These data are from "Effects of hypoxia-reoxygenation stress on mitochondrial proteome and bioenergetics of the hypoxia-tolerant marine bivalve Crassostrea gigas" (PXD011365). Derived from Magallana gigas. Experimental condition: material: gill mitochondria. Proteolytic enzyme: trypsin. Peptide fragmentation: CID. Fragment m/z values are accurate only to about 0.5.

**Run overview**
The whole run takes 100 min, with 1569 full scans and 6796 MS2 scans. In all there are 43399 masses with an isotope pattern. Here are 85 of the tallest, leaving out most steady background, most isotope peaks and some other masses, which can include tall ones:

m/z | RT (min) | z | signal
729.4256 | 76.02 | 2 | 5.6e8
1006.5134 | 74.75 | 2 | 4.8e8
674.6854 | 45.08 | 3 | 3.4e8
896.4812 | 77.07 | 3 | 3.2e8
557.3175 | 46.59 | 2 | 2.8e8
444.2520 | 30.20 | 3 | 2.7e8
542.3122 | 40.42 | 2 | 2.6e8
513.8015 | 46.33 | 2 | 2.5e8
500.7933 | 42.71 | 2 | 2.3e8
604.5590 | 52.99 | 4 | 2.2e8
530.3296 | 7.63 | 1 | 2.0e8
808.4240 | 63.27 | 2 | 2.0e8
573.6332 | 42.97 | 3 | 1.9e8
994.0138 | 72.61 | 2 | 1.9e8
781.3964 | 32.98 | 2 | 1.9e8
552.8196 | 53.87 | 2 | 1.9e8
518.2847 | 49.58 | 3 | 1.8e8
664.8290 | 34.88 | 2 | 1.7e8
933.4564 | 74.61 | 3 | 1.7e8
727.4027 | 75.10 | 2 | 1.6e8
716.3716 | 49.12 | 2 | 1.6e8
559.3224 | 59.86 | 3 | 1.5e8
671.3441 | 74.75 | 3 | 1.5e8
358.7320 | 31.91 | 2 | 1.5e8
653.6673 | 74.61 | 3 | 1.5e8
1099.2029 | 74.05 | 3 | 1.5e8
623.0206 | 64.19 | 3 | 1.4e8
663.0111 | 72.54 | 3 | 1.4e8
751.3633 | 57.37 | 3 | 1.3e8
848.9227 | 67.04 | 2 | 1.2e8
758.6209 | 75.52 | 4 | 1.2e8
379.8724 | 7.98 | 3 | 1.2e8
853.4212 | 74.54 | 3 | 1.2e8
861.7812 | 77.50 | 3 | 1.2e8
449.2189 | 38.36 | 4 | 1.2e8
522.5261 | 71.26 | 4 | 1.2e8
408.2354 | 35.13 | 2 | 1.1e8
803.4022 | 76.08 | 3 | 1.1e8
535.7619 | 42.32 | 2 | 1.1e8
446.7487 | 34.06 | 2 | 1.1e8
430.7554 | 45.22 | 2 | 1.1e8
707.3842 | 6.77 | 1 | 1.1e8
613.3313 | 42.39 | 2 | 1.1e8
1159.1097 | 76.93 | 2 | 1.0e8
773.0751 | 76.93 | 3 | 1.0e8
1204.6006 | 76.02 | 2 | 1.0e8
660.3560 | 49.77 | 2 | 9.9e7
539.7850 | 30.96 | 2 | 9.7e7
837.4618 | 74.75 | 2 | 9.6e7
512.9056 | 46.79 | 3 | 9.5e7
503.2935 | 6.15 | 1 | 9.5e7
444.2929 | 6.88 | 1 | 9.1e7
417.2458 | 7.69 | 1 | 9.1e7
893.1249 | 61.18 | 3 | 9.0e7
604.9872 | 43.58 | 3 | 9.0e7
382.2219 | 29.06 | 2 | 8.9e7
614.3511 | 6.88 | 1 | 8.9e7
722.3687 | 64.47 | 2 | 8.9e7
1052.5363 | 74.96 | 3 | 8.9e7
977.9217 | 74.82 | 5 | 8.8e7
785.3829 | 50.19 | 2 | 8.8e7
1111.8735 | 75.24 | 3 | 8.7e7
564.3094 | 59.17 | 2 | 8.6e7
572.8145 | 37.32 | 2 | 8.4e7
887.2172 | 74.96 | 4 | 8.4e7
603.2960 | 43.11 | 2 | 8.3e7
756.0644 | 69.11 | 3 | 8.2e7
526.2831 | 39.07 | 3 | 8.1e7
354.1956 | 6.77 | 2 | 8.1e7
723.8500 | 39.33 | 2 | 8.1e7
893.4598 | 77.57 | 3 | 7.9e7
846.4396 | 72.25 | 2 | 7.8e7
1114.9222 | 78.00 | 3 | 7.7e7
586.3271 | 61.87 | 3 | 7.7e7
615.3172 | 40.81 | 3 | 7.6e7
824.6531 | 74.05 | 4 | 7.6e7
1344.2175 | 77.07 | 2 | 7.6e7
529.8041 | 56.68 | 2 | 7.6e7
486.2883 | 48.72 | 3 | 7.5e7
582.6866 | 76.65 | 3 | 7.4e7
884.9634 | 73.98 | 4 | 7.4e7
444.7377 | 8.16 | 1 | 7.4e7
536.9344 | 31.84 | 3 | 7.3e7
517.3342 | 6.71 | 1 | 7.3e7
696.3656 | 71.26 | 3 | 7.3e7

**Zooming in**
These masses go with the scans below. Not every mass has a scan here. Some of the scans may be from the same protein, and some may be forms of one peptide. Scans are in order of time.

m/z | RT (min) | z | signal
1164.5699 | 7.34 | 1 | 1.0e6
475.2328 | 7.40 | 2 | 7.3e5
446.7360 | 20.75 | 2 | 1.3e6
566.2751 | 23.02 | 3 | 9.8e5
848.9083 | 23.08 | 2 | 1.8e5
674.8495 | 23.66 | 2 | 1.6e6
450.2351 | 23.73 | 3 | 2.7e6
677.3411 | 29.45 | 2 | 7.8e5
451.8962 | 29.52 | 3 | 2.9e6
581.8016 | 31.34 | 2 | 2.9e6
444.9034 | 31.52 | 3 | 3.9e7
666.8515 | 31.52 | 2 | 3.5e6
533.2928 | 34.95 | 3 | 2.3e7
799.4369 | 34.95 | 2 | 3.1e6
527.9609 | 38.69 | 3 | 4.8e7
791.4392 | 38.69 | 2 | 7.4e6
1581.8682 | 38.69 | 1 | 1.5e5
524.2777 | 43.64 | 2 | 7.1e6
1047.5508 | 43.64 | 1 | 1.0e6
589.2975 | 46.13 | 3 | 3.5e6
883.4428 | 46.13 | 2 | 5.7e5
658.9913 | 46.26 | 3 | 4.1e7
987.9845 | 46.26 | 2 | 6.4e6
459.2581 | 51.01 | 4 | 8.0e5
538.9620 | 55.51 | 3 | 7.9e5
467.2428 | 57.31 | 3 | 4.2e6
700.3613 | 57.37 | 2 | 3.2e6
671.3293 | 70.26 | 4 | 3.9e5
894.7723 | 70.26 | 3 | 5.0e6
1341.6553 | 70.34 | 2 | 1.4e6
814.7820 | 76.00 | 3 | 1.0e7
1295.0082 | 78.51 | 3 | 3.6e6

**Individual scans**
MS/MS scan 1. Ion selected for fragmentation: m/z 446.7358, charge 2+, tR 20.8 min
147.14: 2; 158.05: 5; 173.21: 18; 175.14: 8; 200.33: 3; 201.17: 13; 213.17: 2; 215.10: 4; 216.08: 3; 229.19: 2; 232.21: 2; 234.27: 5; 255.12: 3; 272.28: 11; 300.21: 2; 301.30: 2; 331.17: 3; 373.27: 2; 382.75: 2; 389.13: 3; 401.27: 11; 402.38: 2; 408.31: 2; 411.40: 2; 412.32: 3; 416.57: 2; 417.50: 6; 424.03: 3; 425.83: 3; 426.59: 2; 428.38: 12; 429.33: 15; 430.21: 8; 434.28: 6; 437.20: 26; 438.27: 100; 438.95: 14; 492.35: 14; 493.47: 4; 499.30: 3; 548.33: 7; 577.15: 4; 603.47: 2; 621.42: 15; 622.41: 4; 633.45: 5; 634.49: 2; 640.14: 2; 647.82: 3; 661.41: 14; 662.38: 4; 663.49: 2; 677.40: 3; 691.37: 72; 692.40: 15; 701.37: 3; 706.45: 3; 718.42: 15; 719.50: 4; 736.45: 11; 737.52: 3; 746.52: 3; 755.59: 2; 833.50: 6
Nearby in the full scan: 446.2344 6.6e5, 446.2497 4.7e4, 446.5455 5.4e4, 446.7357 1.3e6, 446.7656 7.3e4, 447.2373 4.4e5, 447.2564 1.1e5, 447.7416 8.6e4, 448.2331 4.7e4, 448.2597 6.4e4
Explained peaks: 175.14 = y1+, 232.21 = y2+, 492.35 = y4+, 621.42 = y5+, 736.45 = y6+, 272.28 = b2+, 401.27 = b3+, 548.33 = b4+, 661.41 = b5+, 718.42 = b6+, 603.47 = y5-H2O+, 255.12 = b2-NH3+, 701.37 = b6-NH3+, 373.27 = a3+, 633.45 = a5+, 402.38 = b3+ 13C, 493.47 = y4+ 13C, 622.41 = y5+ 13C, 662.38 = b5+ 13C, 737.52 = y6+ 13C
ID: RDEFLGR [98%]
Source protein: Caseinolytic peptidase B-like protein (A0A8W8KT93, Magallana gigas)

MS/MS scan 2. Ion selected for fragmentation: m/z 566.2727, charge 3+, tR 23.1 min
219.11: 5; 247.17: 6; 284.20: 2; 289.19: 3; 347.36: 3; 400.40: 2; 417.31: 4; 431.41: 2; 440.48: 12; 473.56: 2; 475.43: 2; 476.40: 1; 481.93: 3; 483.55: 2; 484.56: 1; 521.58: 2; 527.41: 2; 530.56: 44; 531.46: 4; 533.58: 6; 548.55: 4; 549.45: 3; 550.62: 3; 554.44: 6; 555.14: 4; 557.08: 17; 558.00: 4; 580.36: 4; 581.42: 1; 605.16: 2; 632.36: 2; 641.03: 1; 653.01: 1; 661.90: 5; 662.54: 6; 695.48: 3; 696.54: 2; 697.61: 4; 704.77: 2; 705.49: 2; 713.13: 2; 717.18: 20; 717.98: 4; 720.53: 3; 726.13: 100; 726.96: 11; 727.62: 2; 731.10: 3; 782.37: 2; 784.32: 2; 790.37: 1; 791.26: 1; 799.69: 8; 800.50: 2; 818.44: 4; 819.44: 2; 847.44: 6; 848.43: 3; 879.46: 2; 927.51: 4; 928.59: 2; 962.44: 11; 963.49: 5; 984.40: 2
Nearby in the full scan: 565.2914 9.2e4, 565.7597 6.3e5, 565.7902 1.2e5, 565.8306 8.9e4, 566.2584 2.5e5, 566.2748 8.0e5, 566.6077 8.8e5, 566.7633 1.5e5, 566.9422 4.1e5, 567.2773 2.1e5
Explained peaks: 289.19 = y3+, 417.31 = y4+, 580.36 = y5+, 695.48 = y6+, 440.48 = y8++, 661.90 = y12++, 697.61 = y13++, 726.13 = y14++, 799.69 = y15++, 247.17 = b2+, 818.44 = b8+, 219.11 = a2+, 717.18 = y14-H2O++ or y14-NH3++, 581.42 = y5+ 13C, 696.54 = y6+ 13C, 819.44 = b8+ 13C
ID: VFGANKNSPSDYQGGR [99%]
Source protein: protein disulfide-isomerase (A0A8W8MXV3, Magallana gigas)

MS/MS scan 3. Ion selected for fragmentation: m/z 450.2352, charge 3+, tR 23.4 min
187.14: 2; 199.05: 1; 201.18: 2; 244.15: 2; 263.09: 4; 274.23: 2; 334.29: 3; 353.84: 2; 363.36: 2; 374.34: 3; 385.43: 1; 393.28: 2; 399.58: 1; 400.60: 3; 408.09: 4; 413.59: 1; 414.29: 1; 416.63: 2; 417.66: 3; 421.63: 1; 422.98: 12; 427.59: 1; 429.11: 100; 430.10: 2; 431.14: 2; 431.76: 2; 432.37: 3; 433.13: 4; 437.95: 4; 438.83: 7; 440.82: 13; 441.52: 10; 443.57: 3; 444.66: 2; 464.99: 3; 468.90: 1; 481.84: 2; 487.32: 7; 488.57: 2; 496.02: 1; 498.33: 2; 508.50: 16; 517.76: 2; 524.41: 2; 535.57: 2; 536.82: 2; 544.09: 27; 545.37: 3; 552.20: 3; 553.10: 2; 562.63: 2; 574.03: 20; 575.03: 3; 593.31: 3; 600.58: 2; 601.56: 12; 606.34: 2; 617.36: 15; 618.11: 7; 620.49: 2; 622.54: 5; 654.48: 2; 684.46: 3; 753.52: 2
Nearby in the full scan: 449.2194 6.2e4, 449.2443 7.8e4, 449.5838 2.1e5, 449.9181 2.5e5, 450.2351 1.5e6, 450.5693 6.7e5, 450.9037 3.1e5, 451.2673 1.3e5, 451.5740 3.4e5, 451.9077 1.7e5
Explained peaks: 374.34 = y3+, 487.32 = y4+, 464.99 = y8++, 508.50 = y9++, 544.09 = y10++, 601.56 = y11++, 263.09 = b2+, 431.76 = b8++, 422.98 = b8-H2O++
ID: M[+15.9949]DASERGVLLNK [99%]
Source protein: aldehyde dehydrogenase (NAD(+)) (CGI_10012671, K1QNT7, Magallana gigas)

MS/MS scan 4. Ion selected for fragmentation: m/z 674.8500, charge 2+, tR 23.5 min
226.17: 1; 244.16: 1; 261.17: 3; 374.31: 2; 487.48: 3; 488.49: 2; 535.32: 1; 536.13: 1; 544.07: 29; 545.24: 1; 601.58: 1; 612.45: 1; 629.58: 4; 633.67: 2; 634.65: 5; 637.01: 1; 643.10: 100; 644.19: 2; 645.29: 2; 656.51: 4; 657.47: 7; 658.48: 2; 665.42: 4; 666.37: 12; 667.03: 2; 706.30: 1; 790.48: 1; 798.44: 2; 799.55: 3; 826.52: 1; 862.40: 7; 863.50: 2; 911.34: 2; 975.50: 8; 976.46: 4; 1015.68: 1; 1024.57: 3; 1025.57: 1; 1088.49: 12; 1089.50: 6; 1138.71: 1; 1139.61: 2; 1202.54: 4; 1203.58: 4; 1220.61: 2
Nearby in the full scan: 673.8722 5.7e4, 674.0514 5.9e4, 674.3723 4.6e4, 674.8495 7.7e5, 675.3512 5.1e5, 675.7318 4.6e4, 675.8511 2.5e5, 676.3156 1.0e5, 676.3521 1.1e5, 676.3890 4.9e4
Same neutral mass as scan 3, at another charge and at about the same time. Recurring here: that scan's y3+, y4+ and y10++.
Explained peaks: 261.17 = y2+, 374.31 = y3+, 487.48 = y4+, 799.55 = y7+, 544.07 = y10++, 706.30 = b6+, 862.40 = b8+, 975.50 = b9+, 1088.49 = b10+, 1202.54 = b11+, 863.50 = b8+ 13C, 976.46 = b9+ 13C, 1089.50 = b10+ 13C
ID: M[+15.9949]DASERGVLLNK [99%]
Source protein: aldehyde dehydrogenase (NAD(+)) (CGI_10012671, K1QNT7, Magallana gigas)

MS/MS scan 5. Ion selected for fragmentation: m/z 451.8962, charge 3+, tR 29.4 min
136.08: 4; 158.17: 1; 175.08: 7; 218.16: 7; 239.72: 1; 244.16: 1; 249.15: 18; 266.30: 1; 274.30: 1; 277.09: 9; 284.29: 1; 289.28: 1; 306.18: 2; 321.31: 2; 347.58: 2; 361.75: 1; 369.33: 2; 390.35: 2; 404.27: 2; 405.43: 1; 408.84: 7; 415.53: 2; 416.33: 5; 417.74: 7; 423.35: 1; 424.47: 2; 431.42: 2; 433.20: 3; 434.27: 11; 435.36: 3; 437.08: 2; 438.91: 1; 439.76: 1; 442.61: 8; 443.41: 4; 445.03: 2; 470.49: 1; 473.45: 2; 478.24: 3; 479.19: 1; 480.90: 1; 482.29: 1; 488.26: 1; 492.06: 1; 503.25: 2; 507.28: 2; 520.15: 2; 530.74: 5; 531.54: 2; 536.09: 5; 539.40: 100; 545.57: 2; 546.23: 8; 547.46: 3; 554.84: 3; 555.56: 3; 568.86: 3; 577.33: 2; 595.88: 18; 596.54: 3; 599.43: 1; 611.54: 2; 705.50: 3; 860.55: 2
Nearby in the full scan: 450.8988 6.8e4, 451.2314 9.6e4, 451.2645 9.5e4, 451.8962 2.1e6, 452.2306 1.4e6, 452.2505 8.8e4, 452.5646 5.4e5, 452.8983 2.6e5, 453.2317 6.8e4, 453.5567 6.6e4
Explained peaks: 218.16 = y2+, 478.24 = y4+, 705.50 = y6+, 417.74 = y7++, 539.40 = y9++, 277.09 = b2+, 568.86 = b9++, 249.15 = a2+, 479.19 = y4+ 13C
ID: YLNEEKVMEAK [99%]
Source protein: Lysophosphatidic acid phosphatase type 6 (A0A8W8P0T4, Magallana gigas)

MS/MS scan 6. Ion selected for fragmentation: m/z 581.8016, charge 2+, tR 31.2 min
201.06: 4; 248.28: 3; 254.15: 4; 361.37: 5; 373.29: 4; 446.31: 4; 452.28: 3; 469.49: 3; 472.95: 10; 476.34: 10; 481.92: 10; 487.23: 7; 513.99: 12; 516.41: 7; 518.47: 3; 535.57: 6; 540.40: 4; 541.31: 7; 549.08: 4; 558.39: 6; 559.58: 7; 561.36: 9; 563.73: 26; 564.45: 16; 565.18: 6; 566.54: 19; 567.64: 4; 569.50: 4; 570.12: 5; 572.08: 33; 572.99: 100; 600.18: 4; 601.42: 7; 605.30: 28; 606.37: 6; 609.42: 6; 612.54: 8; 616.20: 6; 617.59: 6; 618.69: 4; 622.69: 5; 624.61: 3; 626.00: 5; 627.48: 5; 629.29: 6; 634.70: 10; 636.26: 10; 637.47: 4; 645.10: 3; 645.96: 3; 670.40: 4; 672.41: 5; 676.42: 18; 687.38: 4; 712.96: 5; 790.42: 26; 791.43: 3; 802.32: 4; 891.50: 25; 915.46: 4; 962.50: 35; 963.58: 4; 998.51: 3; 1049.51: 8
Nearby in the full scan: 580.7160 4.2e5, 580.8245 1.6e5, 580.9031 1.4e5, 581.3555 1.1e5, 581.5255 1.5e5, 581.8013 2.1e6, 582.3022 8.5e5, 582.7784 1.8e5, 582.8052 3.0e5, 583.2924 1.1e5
Explained peaks: 248.28 = y2+, 361.37 = y3+, 476.34 = y4+, 605.30 = y5+, 676.42 = y6+, 790.42 = y7+, 891.50 = y8+, 446.31 = y8++, 962.50 = y9+, 481.92 = y9++, 1049.51 = y10+, 201.06 = b2+, 373.29 = b4+, 487.23 = b5+, 558.39 = b6+, 687.38 = b7+, 802.32 = b8+, 915.46 = b9+, 472.95 = y9-H2O++, 254.15 = b3-H2O+, 540.40 = b6-H2O+, 541.31 = b6-NH3+, 670.40 = b7-NH3+, 998.51 = b10-H2O+, 572.99 = prec-H2O++, 606.37 = y5+ 13C, 791.43 = y7+ 13C, 963.58 = y9+ 13C
ID: LSATNAEDLTK [99%]
Source protein: Caseinolytic peptidase B-like protein (A0A8W8KT93, Magallana gigas)

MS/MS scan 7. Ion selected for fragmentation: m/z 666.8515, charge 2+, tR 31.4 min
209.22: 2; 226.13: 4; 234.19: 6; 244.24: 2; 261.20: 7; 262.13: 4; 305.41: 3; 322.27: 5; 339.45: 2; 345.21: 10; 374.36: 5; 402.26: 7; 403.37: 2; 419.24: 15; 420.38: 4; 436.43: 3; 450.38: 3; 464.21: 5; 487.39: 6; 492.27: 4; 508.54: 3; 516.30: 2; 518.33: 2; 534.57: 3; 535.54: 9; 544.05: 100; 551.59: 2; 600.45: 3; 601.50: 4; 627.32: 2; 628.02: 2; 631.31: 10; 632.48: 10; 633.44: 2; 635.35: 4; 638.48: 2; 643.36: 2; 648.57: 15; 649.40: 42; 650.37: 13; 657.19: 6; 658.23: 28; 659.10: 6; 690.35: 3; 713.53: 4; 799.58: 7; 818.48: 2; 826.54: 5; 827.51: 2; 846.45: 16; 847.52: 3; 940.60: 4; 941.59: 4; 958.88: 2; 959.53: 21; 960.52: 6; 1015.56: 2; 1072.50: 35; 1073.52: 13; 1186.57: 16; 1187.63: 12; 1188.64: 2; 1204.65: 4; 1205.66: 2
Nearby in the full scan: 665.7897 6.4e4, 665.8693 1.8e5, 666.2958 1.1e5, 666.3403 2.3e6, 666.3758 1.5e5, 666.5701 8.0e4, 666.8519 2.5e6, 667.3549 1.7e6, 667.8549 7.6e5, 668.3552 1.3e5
Relative to scan 3, the neutral mass is about 16.00 Da lighter. The peaks in common include scan 3's y3+, y4+, y9++, y10++ and y11++.
Explained peaks: 261.20 = y2+, 374.36 = y3+, 487.39 = y4+, 322.27 = y6++, 799.58 = y7+, 508.54 = y9++, 544.05 = y10++, 601.50 = y11++, 690.35 = b6+, 846.45 = b8+, 959.53 = b9+, 1072.50 = b10+, 1186.57 = b11+, 244.24 = y2-NH3+, 516.30 = b5-H2O+, 941.59 = b9-H2O+, 818.48 = a8+, 658.23 = prec-H2O++, 847.52 = b8+ 13C, 960.52 = b9+ 13C, 1073.52 = b10+ 13C, 1187.63 = b11+ 13C
ID: MDASERGVLLNK [99%]
Source protein: aldehyde dehydrogenase (NAD(+)) (CGI_10012671, K1QNT7, Magallana gigas)

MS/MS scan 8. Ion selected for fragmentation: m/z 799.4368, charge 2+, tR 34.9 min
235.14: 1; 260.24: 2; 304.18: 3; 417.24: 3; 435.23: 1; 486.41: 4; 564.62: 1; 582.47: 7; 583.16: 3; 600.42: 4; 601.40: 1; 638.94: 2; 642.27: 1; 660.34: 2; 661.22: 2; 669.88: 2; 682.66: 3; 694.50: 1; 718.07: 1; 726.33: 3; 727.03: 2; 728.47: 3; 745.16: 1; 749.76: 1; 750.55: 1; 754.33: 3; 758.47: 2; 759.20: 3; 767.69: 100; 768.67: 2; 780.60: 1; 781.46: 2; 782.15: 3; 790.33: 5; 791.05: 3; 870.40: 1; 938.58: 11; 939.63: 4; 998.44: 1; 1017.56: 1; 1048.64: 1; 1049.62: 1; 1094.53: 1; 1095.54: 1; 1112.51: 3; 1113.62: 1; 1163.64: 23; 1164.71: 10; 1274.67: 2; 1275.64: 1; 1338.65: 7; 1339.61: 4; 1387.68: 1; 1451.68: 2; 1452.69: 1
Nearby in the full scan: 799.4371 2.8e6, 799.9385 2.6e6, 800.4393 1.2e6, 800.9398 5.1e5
Explained peaks: 260.24 = y2+, 486.41 = y4+, 600.42 = y5+, 728.47 = y6+, 938.58 = y8+, 1163.64 = y10+, 638.94 = y11++, 682.66 = y12++, 870.40 = b8+, 1112.51 = b10+, 1338.65 = b12+, 304.18 = b3-H2O+, 417.24 = b4-H2O+, 601.40 = y5+ 13C, 939.63 = y8+ 13C, 1113.62 = b10+ 13C, 1164.71 = y10+ 13C, 1339.61 = b12+ 13C
ID: M[+15.9949]SSLPQPIKNPEIK [99%]
Source protein: aldehyde dehydrogenase (NAD(+)) (CGI_10012671, K1QNT7, Magallana gigas)

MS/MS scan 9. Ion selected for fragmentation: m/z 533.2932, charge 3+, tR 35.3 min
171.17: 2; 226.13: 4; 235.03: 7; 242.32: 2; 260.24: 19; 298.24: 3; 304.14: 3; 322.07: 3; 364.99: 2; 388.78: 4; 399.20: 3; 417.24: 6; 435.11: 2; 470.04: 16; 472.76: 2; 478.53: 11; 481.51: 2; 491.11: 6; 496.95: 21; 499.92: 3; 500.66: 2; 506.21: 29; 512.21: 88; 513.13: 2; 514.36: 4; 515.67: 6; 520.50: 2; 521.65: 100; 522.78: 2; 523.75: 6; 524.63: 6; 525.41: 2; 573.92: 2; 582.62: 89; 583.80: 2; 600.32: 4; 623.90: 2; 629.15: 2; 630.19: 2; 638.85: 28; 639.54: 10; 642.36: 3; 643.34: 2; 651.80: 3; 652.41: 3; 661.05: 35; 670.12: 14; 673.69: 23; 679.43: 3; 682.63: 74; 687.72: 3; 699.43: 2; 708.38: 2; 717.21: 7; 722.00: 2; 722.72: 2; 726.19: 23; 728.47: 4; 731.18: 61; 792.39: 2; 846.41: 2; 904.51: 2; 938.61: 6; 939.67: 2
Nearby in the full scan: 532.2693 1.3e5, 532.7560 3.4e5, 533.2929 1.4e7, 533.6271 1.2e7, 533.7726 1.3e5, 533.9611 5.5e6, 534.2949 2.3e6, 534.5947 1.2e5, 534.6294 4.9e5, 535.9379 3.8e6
The same neutral mass as scan 8, in a different charge state and at about the same time. The peaks in common include that scan's y2+, y5+, y6+, y8+, y11++ and y12++.
Explained peaks: 260.24 = y2+, 600.32 = y5+, 728.47 = y6+, 938.61 = y8+, 470.04 = y8++, 582.62 = y10++, 638.85 = y11++, 682.63 = y12++, 235.03 = b2+, 322.07 = b3+, 435.11 = b4+, 499.92 = b9++, 670.12 = b12++, 673.69 = y12-H2O++, 478.53 = y13-H2O+++, 304.14 = b3-H2O+, 417.24 = b4-H2O+, 642.36 = b6-H2O+, 661.05 = b12-H2O++, 726.19 = y13++ or b13++, 939.67 = y8+ 13C
ID: M[+15.9949]SSLPQPIKNPEIK [99%]
Source protein: aldehyde dehydrogenase (NAD(+)) (CGI_10012671, K1QNT7, Magallana gigas)

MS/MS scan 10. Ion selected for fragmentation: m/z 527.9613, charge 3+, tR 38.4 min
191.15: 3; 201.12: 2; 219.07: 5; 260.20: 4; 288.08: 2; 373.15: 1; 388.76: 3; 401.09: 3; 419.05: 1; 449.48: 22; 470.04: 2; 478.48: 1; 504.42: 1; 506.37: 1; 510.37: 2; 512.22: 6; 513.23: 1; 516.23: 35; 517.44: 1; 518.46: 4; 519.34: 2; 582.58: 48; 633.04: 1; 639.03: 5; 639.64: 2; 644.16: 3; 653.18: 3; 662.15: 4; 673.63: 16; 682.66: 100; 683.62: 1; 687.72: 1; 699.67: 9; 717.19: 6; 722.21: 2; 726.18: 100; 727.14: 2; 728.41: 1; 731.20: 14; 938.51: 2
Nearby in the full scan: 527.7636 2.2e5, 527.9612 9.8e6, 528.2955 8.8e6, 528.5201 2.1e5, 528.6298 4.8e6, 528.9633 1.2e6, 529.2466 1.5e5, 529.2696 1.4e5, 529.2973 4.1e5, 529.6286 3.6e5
Compared with scan 9, the neutral mass is about 16.00 Da lighter. The peaks in common include scan 9's y2+, y6+, y8+, y8++, y10++, y11++ and y12++. Moved by the same mass: scan 9's b2+ to 219.07.
Explained peaks: 260.20 = y2+, 728.41 = y6+, 938.51 = y8+, 470.04 = y8++, 582.58 = y10++, 639.03 = y11++, 682.66 = y12++, 726.18 = y13++, 219.07 = b2+, 516.23 = b5+, 644.16 = b6+, 673.63 = y12-H2O++, 449.48 = y12-H2O+++, 401.09 = b4-H2O+, 191.15 = a2+
ID: MSSLPQPIKNPEIK [99%]
Source protein: aldehyde dehydrogenase (NAD(+)) (CGI_10012671, K1QNT7, Magallana gigas)

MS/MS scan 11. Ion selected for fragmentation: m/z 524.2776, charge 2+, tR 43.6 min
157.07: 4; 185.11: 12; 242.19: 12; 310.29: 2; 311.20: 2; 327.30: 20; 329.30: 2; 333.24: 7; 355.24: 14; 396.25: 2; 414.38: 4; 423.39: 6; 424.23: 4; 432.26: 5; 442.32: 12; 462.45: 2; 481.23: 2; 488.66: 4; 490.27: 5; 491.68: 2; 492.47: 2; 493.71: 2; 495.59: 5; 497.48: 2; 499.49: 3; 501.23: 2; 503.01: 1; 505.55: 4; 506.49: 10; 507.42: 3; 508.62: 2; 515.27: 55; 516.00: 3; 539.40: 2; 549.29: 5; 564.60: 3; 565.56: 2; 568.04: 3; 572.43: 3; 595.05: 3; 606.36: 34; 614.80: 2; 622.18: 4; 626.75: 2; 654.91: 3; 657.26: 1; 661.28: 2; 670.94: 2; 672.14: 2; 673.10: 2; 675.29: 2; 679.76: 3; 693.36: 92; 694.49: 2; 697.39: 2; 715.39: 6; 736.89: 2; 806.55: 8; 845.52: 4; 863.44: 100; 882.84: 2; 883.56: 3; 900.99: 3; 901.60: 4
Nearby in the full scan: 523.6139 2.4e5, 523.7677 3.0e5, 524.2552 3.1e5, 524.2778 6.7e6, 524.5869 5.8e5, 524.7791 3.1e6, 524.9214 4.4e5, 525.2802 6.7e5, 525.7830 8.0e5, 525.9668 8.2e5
Explained peaks: 333.24 = y2+, 549.29 = y4+, 606.36 = y5+, 693.36 = y6+, 806.55 = y7+, 863.44 = y8+, 432.26 = y8++, 185.11 = b2+, 242.19 = b3+, 355.24 = b4+, 442.32 = b5+, 715.39 = b8+, 901.60 = b9+, 845.52 = y8-H2O+, 481.23 = b6-H2O+, 697.39 = b8-H2O+, 883.56 = b9-H2O+, 157.07 = a2+, 327.30 = a4+, 515.27 = prec-H2O++, 694.49 = y6+ 13C
ID: ALGLSGSEWK [99%]
Source protein: Lysophosphatidic acid phosphatase type 6 (A0A8W8P0T4, Magallana gigas)

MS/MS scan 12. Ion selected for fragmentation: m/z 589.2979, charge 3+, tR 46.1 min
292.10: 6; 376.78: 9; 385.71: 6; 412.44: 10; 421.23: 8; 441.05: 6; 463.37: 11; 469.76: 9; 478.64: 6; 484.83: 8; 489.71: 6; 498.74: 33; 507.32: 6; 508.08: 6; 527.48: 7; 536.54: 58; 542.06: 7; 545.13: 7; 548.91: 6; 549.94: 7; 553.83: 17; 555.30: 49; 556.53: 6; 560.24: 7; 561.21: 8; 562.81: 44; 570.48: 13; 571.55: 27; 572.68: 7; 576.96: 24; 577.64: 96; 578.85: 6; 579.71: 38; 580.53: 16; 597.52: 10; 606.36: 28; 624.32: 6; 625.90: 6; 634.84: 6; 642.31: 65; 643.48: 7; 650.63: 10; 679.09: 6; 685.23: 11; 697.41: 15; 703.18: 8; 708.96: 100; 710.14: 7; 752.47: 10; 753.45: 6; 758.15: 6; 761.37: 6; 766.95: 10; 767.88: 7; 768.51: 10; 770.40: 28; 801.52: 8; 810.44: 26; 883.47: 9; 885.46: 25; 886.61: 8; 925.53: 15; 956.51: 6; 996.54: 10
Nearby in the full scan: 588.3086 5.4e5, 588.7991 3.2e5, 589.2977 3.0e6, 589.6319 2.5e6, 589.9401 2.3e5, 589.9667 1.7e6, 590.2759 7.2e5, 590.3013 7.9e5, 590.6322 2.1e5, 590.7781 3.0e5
Explained peaks: 555.30 = y5+, 642.31 = y6+, 770.40 = y7+, 385.71 = y7++, 421.23 = y8++, 956.51 = y9+, 697.41 = b6+, 925.53 = b8+, 463.37 = b8++, 996.54 = b9+, 498.74 = b9++, 562.81 = b10++, 606.36 = b11++, 634.84 = b12++, 685.23 = b13++, 766.95 = b14++, 624.32 = y6-H2O+, 752.47 = y7-H2O+, 412.44 = y8-H2O++, 469.76 = y9-H2O++, 553.83 = b10-H2O++, 597.52 = b11-H2O++, 801.52 = b15-H2O++, 810.44 = b7+ or b15++, 643.48 = y6+ 13C
ID: LIHDAFLDAQSGTYSK [99%]
Source protein: Pyridine nucleotide-disulfide oxidoreductase domain-containing protein 2 (CGI_10004549, K1PXJ8, Magallana gigas)

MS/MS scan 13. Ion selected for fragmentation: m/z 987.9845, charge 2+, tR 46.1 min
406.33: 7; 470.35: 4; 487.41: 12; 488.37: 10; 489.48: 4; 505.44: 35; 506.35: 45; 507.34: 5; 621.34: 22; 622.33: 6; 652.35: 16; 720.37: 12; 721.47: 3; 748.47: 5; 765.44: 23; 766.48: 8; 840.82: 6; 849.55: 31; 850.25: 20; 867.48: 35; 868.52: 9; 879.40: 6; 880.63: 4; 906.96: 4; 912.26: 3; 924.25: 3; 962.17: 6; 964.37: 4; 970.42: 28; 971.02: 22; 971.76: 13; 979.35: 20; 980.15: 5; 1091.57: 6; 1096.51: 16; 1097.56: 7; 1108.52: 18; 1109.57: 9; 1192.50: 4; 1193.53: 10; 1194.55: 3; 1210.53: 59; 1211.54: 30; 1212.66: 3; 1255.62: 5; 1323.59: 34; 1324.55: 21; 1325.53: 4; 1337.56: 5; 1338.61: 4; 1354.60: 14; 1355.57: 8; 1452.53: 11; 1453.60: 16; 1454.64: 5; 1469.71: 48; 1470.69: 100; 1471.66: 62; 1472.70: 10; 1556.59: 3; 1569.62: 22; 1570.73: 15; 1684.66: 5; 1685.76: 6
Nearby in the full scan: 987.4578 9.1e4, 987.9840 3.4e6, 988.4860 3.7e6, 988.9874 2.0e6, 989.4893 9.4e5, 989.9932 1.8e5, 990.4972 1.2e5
Explained peaks: 506.35 = y5+, 621.34 = y6+, 720.37 = y7+, 867.48 = y8+, 1096.51 = y10+, 1210.53 = y11+, 1323.59 = y12+, 1470.69 = y13+, 1569.62 = y14+, 849.55 = y15++, 406.33 = b3+, 505.44 = b4+, 652.35 = b5+, 765.44 = b6+, 879.40 = b7+, 1108.52 = b9+, 1255.62 = b10+, 1354.60 = b11+, 1469.71 = b12+, 1684.66 = b14+, 964.37 = y9-H2O+, 1192.50 = y11-H2O+, 1193.53 = y11-NH3+, 1453.60 = y13-NH3+, 487.41 = b4-H2O+, 748.47 = b6-NH3+, 1091.57 = b9-NH3+, 1337.56 = b11-NH3+, 507.34 = y5+ 13C, 622.33 = y6+ 13C, 721.47 = y7+ 13C, 766.48 = b6+ 13C, 868.52 = y8+ 13C, 1097.56 = y10+ 13C, 1109.57 = b9+ 13C, 1194.55 = y11-NH3+ 13C, 1211.54 = y11+ 13C, 1324.55 = y12+ 13C, 1338.61 = b11-NH3+ 13C, 1355.57 = b11+ 13C, 1454.64 = y13-NH3+ 13C, 1471.66 = y13+ 13C, 1570.73 = y14+ 13C, 1685.76 = b14+ 13C
ID: YNKVFINNDFVDSQSGK [99%]
Source protein: aldehyde dehydrogenase (NAD(+)) (CGI_10012671, K1QNT7, Magallana gigas)

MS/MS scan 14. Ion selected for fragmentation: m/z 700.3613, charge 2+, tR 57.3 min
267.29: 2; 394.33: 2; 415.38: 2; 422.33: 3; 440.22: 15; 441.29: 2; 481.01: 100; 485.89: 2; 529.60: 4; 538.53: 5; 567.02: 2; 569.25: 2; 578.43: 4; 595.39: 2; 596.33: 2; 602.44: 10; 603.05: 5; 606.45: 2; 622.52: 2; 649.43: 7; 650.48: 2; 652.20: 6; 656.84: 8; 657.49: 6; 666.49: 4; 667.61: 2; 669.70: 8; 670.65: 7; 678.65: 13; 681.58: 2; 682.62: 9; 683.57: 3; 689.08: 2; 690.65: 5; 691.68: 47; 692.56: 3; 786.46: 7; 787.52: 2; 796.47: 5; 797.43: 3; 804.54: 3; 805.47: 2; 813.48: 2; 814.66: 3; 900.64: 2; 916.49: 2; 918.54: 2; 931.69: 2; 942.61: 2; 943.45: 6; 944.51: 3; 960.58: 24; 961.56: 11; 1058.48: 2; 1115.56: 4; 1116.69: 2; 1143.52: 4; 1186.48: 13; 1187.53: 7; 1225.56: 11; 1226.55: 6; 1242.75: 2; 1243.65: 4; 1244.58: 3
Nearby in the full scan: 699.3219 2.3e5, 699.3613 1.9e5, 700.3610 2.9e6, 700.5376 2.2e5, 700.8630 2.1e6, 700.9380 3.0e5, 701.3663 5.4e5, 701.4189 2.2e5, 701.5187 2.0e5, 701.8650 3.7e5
Explained peaks: 595.39 = y4+, 666.49 = y5+, 813.48 = y6+, 960.58 = y7+, 481.01 = y7++, 602.44 = y10++, 440.22 = b5+, 1225.56 = b11+, 649.43 = y5-NH3+, 796.47 = y6-NH3+, 942.61 = y7-H2O+, 943.45 = y7-NH3+, 1115.56 = y9-NH3+, 1186.48 = y10-NH3+, 422.33 = b5-H2O+, 569.25 = b6-H2O+, 691.68 = prec-H2O++, 441.29 = b5+ 13C, 650.48 = y5-NH3+ 13C, 944.51 = y7-NH3+ 13C, 961.56 = y7+ 13C, 1116.69 = y9-NH3+ 13C, 1187.53 = y10-NH3+ 13C, 1226.55 = b11+ 13C
ID: PVAGDFFAYTRR [99%]
Source protein: aldehyde dehydrogenase (NAD(+)) (CGI_10012671, K1QNT7, Magallana gigas)

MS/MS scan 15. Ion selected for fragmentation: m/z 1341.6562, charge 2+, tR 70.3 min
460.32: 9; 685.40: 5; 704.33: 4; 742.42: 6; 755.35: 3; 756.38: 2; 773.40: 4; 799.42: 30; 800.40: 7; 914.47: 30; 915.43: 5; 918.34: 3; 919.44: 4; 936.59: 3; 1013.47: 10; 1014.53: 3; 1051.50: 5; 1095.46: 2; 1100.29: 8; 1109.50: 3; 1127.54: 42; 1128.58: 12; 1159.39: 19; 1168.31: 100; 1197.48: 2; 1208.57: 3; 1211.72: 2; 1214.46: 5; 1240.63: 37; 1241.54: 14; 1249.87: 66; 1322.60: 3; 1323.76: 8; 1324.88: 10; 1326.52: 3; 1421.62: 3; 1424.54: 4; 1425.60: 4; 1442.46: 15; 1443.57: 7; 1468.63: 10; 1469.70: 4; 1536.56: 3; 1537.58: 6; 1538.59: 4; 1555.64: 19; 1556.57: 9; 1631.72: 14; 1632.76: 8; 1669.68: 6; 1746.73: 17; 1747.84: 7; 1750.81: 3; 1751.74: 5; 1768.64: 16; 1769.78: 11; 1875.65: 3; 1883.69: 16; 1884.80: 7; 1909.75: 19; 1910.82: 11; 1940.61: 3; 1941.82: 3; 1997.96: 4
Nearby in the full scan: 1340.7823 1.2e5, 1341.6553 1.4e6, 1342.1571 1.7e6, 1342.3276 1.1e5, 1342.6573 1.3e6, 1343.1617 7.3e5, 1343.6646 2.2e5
Explained peaks: 460.32 = y4+, 685.40 = y6+, 742.42 = y7+, 799.42 = y8+, 914.47 = y9+, 1013.47 = y10+, 1127.54 = y11+, 1240.63 = y12+, 1468.63 = y14+, 1631.72 = y15+, 1746.73 = y16+, 1909.75 = y17+, 1168.31 = y21++, 1249.87 = y22++, 773.40 = b7+, 936.59 = b8+, 1051.50 = b9+, 1214.46 = b10+, 1442.46 = b12+, 1555.64 = b13+, 1669.68 = b14+, 1768.64 = b15+, 1883.69 = b16+, 1997.96 = b18+, 1109.50 = y11-H2O+, 1322.60 = y13-NH3+, 755.35 = b7-H2O+, 918.34 = b8-H2O+, 919.44 = b8-NH3+, 1197.48 = b10-NH3+, 1326.52 = b11-NH3+, 1424.54 = b12-H2O+, 1537.58 = b13-H2O+, 1750.81 = b15-H2O+, 1751.74 = b15-NH3+, 800.40 = y8+ 13C, 915.43 = y9+ 13C, 1014.53 = y10+ 13C, 1128.58 = y11+ 13C, 1241.54 = y12+ 13C, 1443.57 = b12+ 13C, 1469.70 = y14+ 13C, 1556.57 = b13+ 13C, 1632.76 = y15+ 13C, 1747.84 = y16+ 13C, 1769.78 = b15+ 13C, 1884.80 = b16+ 13C, 1910.82 = y17+ 13C
ID: AIYPNTLYDYEVLNVDGGPQPESK [99%]
Source protein: Lysophosphatidic acid phosphatase type 6 (A0A8W8P0T4, Magallana gigas)

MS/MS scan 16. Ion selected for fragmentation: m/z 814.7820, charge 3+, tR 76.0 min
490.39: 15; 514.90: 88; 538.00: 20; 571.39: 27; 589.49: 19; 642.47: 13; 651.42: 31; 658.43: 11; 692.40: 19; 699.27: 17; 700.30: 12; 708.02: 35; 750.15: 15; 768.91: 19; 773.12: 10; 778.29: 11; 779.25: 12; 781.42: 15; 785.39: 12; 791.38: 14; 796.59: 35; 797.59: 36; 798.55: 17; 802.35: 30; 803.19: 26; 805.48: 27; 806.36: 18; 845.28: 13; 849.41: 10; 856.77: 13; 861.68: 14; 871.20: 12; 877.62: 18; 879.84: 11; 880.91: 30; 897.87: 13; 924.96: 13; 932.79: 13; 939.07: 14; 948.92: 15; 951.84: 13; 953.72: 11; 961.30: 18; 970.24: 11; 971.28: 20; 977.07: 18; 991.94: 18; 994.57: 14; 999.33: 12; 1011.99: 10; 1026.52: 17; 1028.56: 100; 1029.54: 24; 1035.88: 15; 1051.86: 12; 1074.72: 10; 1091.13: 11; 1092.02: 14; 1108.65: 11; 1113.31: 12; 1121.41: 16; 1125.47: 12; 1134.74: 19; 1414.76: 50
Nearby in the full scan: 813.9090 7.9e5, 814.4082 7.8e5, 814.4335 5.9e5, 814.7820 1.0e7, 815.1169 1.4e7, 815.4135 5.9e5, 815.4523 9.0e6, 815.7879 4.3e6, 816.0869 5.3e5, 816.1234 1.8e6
Explained peaks: 490.39 = y4+, 589.49 = y5+, 1028.56 = y9+, 514.90 = y9++, 692.40 = y12++, 877.62 = y15++, 802.35 = b7+, 651.42 = b11++, 1414.76 = b12+, 708.02 = b12++, 871.20 = b15++, 977.07 = b17++, 1134.74 = b20++, 642.47 = b11-H2O++, 571.39 = y10++ or y5-H2O+, 1029.54 = y9+ 13C
ID: VTFLDLIQENKLPNDLVESVR [99%]
Source protein: Pyridine nucleotide-disulfide oxidoreductase domain-containing protein 2 (CGI_10004549, K1PXJ8, Magallana gigas)

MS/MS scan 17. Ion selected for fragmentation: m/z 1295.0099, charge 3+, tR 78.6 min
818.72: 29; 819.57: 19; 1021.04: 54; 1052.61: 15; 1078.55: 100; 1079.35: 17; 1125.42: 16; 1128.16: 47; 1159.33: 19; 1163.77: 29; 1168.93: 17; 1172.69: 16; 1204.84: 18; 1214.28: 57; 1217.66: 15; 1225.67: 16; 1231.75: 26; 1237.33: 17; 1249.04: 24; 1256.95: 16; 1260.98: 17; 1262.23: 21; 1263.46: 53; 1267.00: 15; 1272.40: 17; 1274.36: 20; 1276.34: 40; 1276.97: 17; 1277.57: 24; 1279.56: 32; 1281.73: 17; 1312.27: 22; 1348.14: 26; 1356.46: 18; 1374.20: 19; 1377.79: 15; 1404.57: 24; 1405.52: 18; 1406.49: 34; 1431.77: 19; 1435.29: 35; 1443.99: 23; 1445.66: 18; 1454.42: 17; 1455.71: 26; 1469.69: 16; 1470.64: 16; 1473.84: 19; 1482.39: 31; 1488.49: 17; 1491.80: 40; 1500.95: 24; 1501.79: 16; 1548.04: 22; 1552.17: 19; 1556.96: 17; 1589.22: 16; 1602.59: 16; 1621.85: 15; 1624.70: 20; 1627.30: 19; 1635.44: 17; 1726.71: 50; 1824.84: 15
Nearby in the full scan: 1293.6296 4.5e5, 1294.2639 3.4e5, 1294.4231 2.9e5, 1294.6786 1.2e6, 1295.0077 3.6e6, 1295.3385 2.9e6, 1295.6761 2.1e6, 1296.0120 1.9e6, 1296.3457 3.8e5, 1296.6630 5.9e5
Explained peaks: 1602.59 = y15+, 1021.04 = y19++, 1078.55 = y20++, 1128.16 = y21++, 1163.77 = y22++, 1214.28 = y23++, 1263.46 = y24++, 1377.79 = y26++, 1435.29 = y27++, 1491.80 = y28++, 1356.46 = b11+, 1455.71 = b12+, 1726.71 = b15+, 1445.66 = b26-H2O++
ID: FFEYEALLDDIVTAVDPLLDSPPPHLPSLTSSNIR at M+1 [90%]
Source protein: Pyridine nucleotide-disulfide oxidoreductase domain-containing protein 2 (CGI_10004549, K1PXJ8, Magallana gigas)

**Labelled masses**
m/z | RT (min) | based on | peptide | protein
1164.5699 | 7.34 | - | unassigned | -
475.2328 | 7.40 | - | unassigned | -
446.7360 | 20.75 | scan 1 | RDEFLGR | Caseinolytic peptidase B-like protein (A0A8W8KT93)
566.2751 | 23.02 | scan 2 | VFGANKNSPSDYQGGR | protein disulfide-isomerase (A0A8W8MXV3)
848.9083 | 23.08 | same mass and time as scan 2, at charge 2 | VFGANKNSPSDYQGGR | protein disulfide-isomerase (A0A8W8MXV3)
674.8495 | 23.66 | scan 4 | M[+15.9949]DASERGVLLNK | aldehyde dehydrogenase (NAD(+)) (K1QNT7)
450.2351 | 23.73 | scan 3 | M[+15.9949]DASERGVLLNK | aldehyde dehydrogenase (NAD(+)) (K1QNT7)
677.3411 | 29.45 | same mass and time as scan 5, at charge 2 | YLNEEKVMEAK | Lysophosphatidic acid phosphatase type 6 (A0A8W8P0T4)
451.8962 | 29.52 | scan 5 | YLNEEKVMEAK | Lysophosphatidic acid phosphatase type 6 (A0A8W8P0T4)
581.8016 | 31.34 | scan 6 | LSATNAEDLTK | Caseinolytic peptidase B-like protein (A0A8W8KT93)
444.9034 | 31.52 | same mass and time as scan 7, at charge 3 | MDASERGVLLNK | aldehyde dehydrogenase (NAD(+)) (K1QNT7)
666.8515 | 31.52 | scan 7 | MDASERGVLLNK | aldehyde dehydrogenase (NAD(+)) (K1QNT7)
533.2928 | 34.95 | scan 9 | M[+15.9949]SSLPQPIKNPEIK | aldehyde dehydrogenase (NAD(+)) (K1QNT7)
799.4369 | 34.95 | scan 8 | M[+15.9949]SSLPQPIKNPEIK | aldehyde dehydrogenase (NAD(+)) (K1QNT7)
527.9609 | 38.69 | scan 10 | MSSLPQPIKNPEIK | aldehyde dehydrogenase (NAD(+)) (K1QNT7)
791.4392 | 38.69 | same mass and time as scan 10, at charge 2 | MSSLPQPIKNPEIK | aldehyde dehydrogenase (NAD(+)) (K1QNT7)
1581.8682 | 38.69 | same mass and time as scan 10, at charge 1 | MSSLPQPIKNPEIK | aldehyde dehydrogenase (NAD(+)) (K1QNT7)
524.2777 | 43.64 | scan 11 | ALGLSGSEWK | Lysophosphatidic acid phosphatase type 6 (A0A8W8P0T4)
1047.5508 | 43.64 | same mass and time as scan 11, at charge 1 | ALGLSGSEWK | Lysophosphatidic acid phosphatase type 6 (A0A8W8P0T4)
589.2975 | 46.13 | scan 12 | LIHDAFLDAQSGTYSK | Pyridine nucleotide-disulfide oxidoreductase domain-containing protein 2 (K1PXJ8)
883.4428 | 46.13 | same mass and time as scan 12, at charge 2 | LIHDAFLDAQSGTYSK | Pyridine nucleotide-disulfide oxidoreductase domain-containing protein 2 (K1PXJ8)
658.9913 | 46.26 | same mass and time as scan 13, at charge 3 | YNKVFINNDFVDSQSGK | aldehyde dehydrogenase (NAD(+)) (K1QNT7)
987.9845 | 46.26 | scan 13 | YNKVFINNDFVDSQSGK | aldehyde dehydrogenase (NAD(+)) (K1QNT7)
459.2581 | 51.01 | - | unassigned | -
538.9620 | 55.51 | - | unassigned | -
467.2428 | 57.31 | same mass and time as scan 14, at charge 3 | PVAGDFFAYTRR | aldehyde dehydrogenase (NAD(+)) (K1QNT7)
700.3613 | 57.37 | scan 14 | PVAGDFFAYTRR | aldehyde dehydrogenase (NAD(+)) (K1QNT7)
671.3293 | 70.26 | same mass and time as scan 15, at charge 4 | AIYPNTLYDYEVLNVDGGPQPESK | Lysophosphatidic acid phosphatase type 6 (A0A8W8P0T4)
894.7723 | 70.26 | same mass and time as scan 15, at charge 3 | AIYPNTLYDYEVLNVDGGPQPESK | Lysophosphatidic acid phosphatase type 6 (A0A8W8P0T4)
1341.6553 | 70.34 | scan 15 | AIYPNTLYDYEVLNVDGGPQPESK | Lysophosphatidic acid phosphatase type 6 (A0A8W8P0T4)
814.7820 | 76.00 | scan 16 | VTFLDLIQENKLPNDLVESVR | Pyridine nucleotide-disulfide oxidoreductase domain-containing protein 2 (K1PXJ8)
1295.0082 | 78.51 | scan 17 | FFEYEALLDDIVTAVDPLLDSPPPHLPSLTSSNIR at M+1 | Pyridine nucleotide-disulfide oxidoreductase domain-containing protein 2 (K1PXJ8)

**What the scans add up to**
- Scans 1 and 6: 2 peptides of Caseinolytic peptidase B-like protein (A0A8W8KT93, Magallana gigas). These scans cover residues 475-481 and 571-581 of its 622 residues.
- Scans 3, 4, 7, 8, 9, 10, 13 and 14: 4 peptides of aldehyde dehydrogenase (NAD(+)) (CGI_10012671, K1QNT7, Magallana gigas). These scans cover residues 24-54, 98-109 and 164-175 of its 519 residues.
- Scans 5, 11 and 15: 3 peptides of Lysophosphatidic acid phosphatase type 6 (A0A8W8P0T4, Magallana gigas). These scans cover residues 87-110, 253-262 and 427-437 of its 479 residues.
- Scans 12, 16 and 17: 3 peptides of Pyridine nucleotide-disulfide oxidoreductase domain-containing protein 2 (CGI_10004549, K1PXJ8, Magallana gigas). These scans cover residues 121-155, 307-327 and 376-391 of its 541 residues.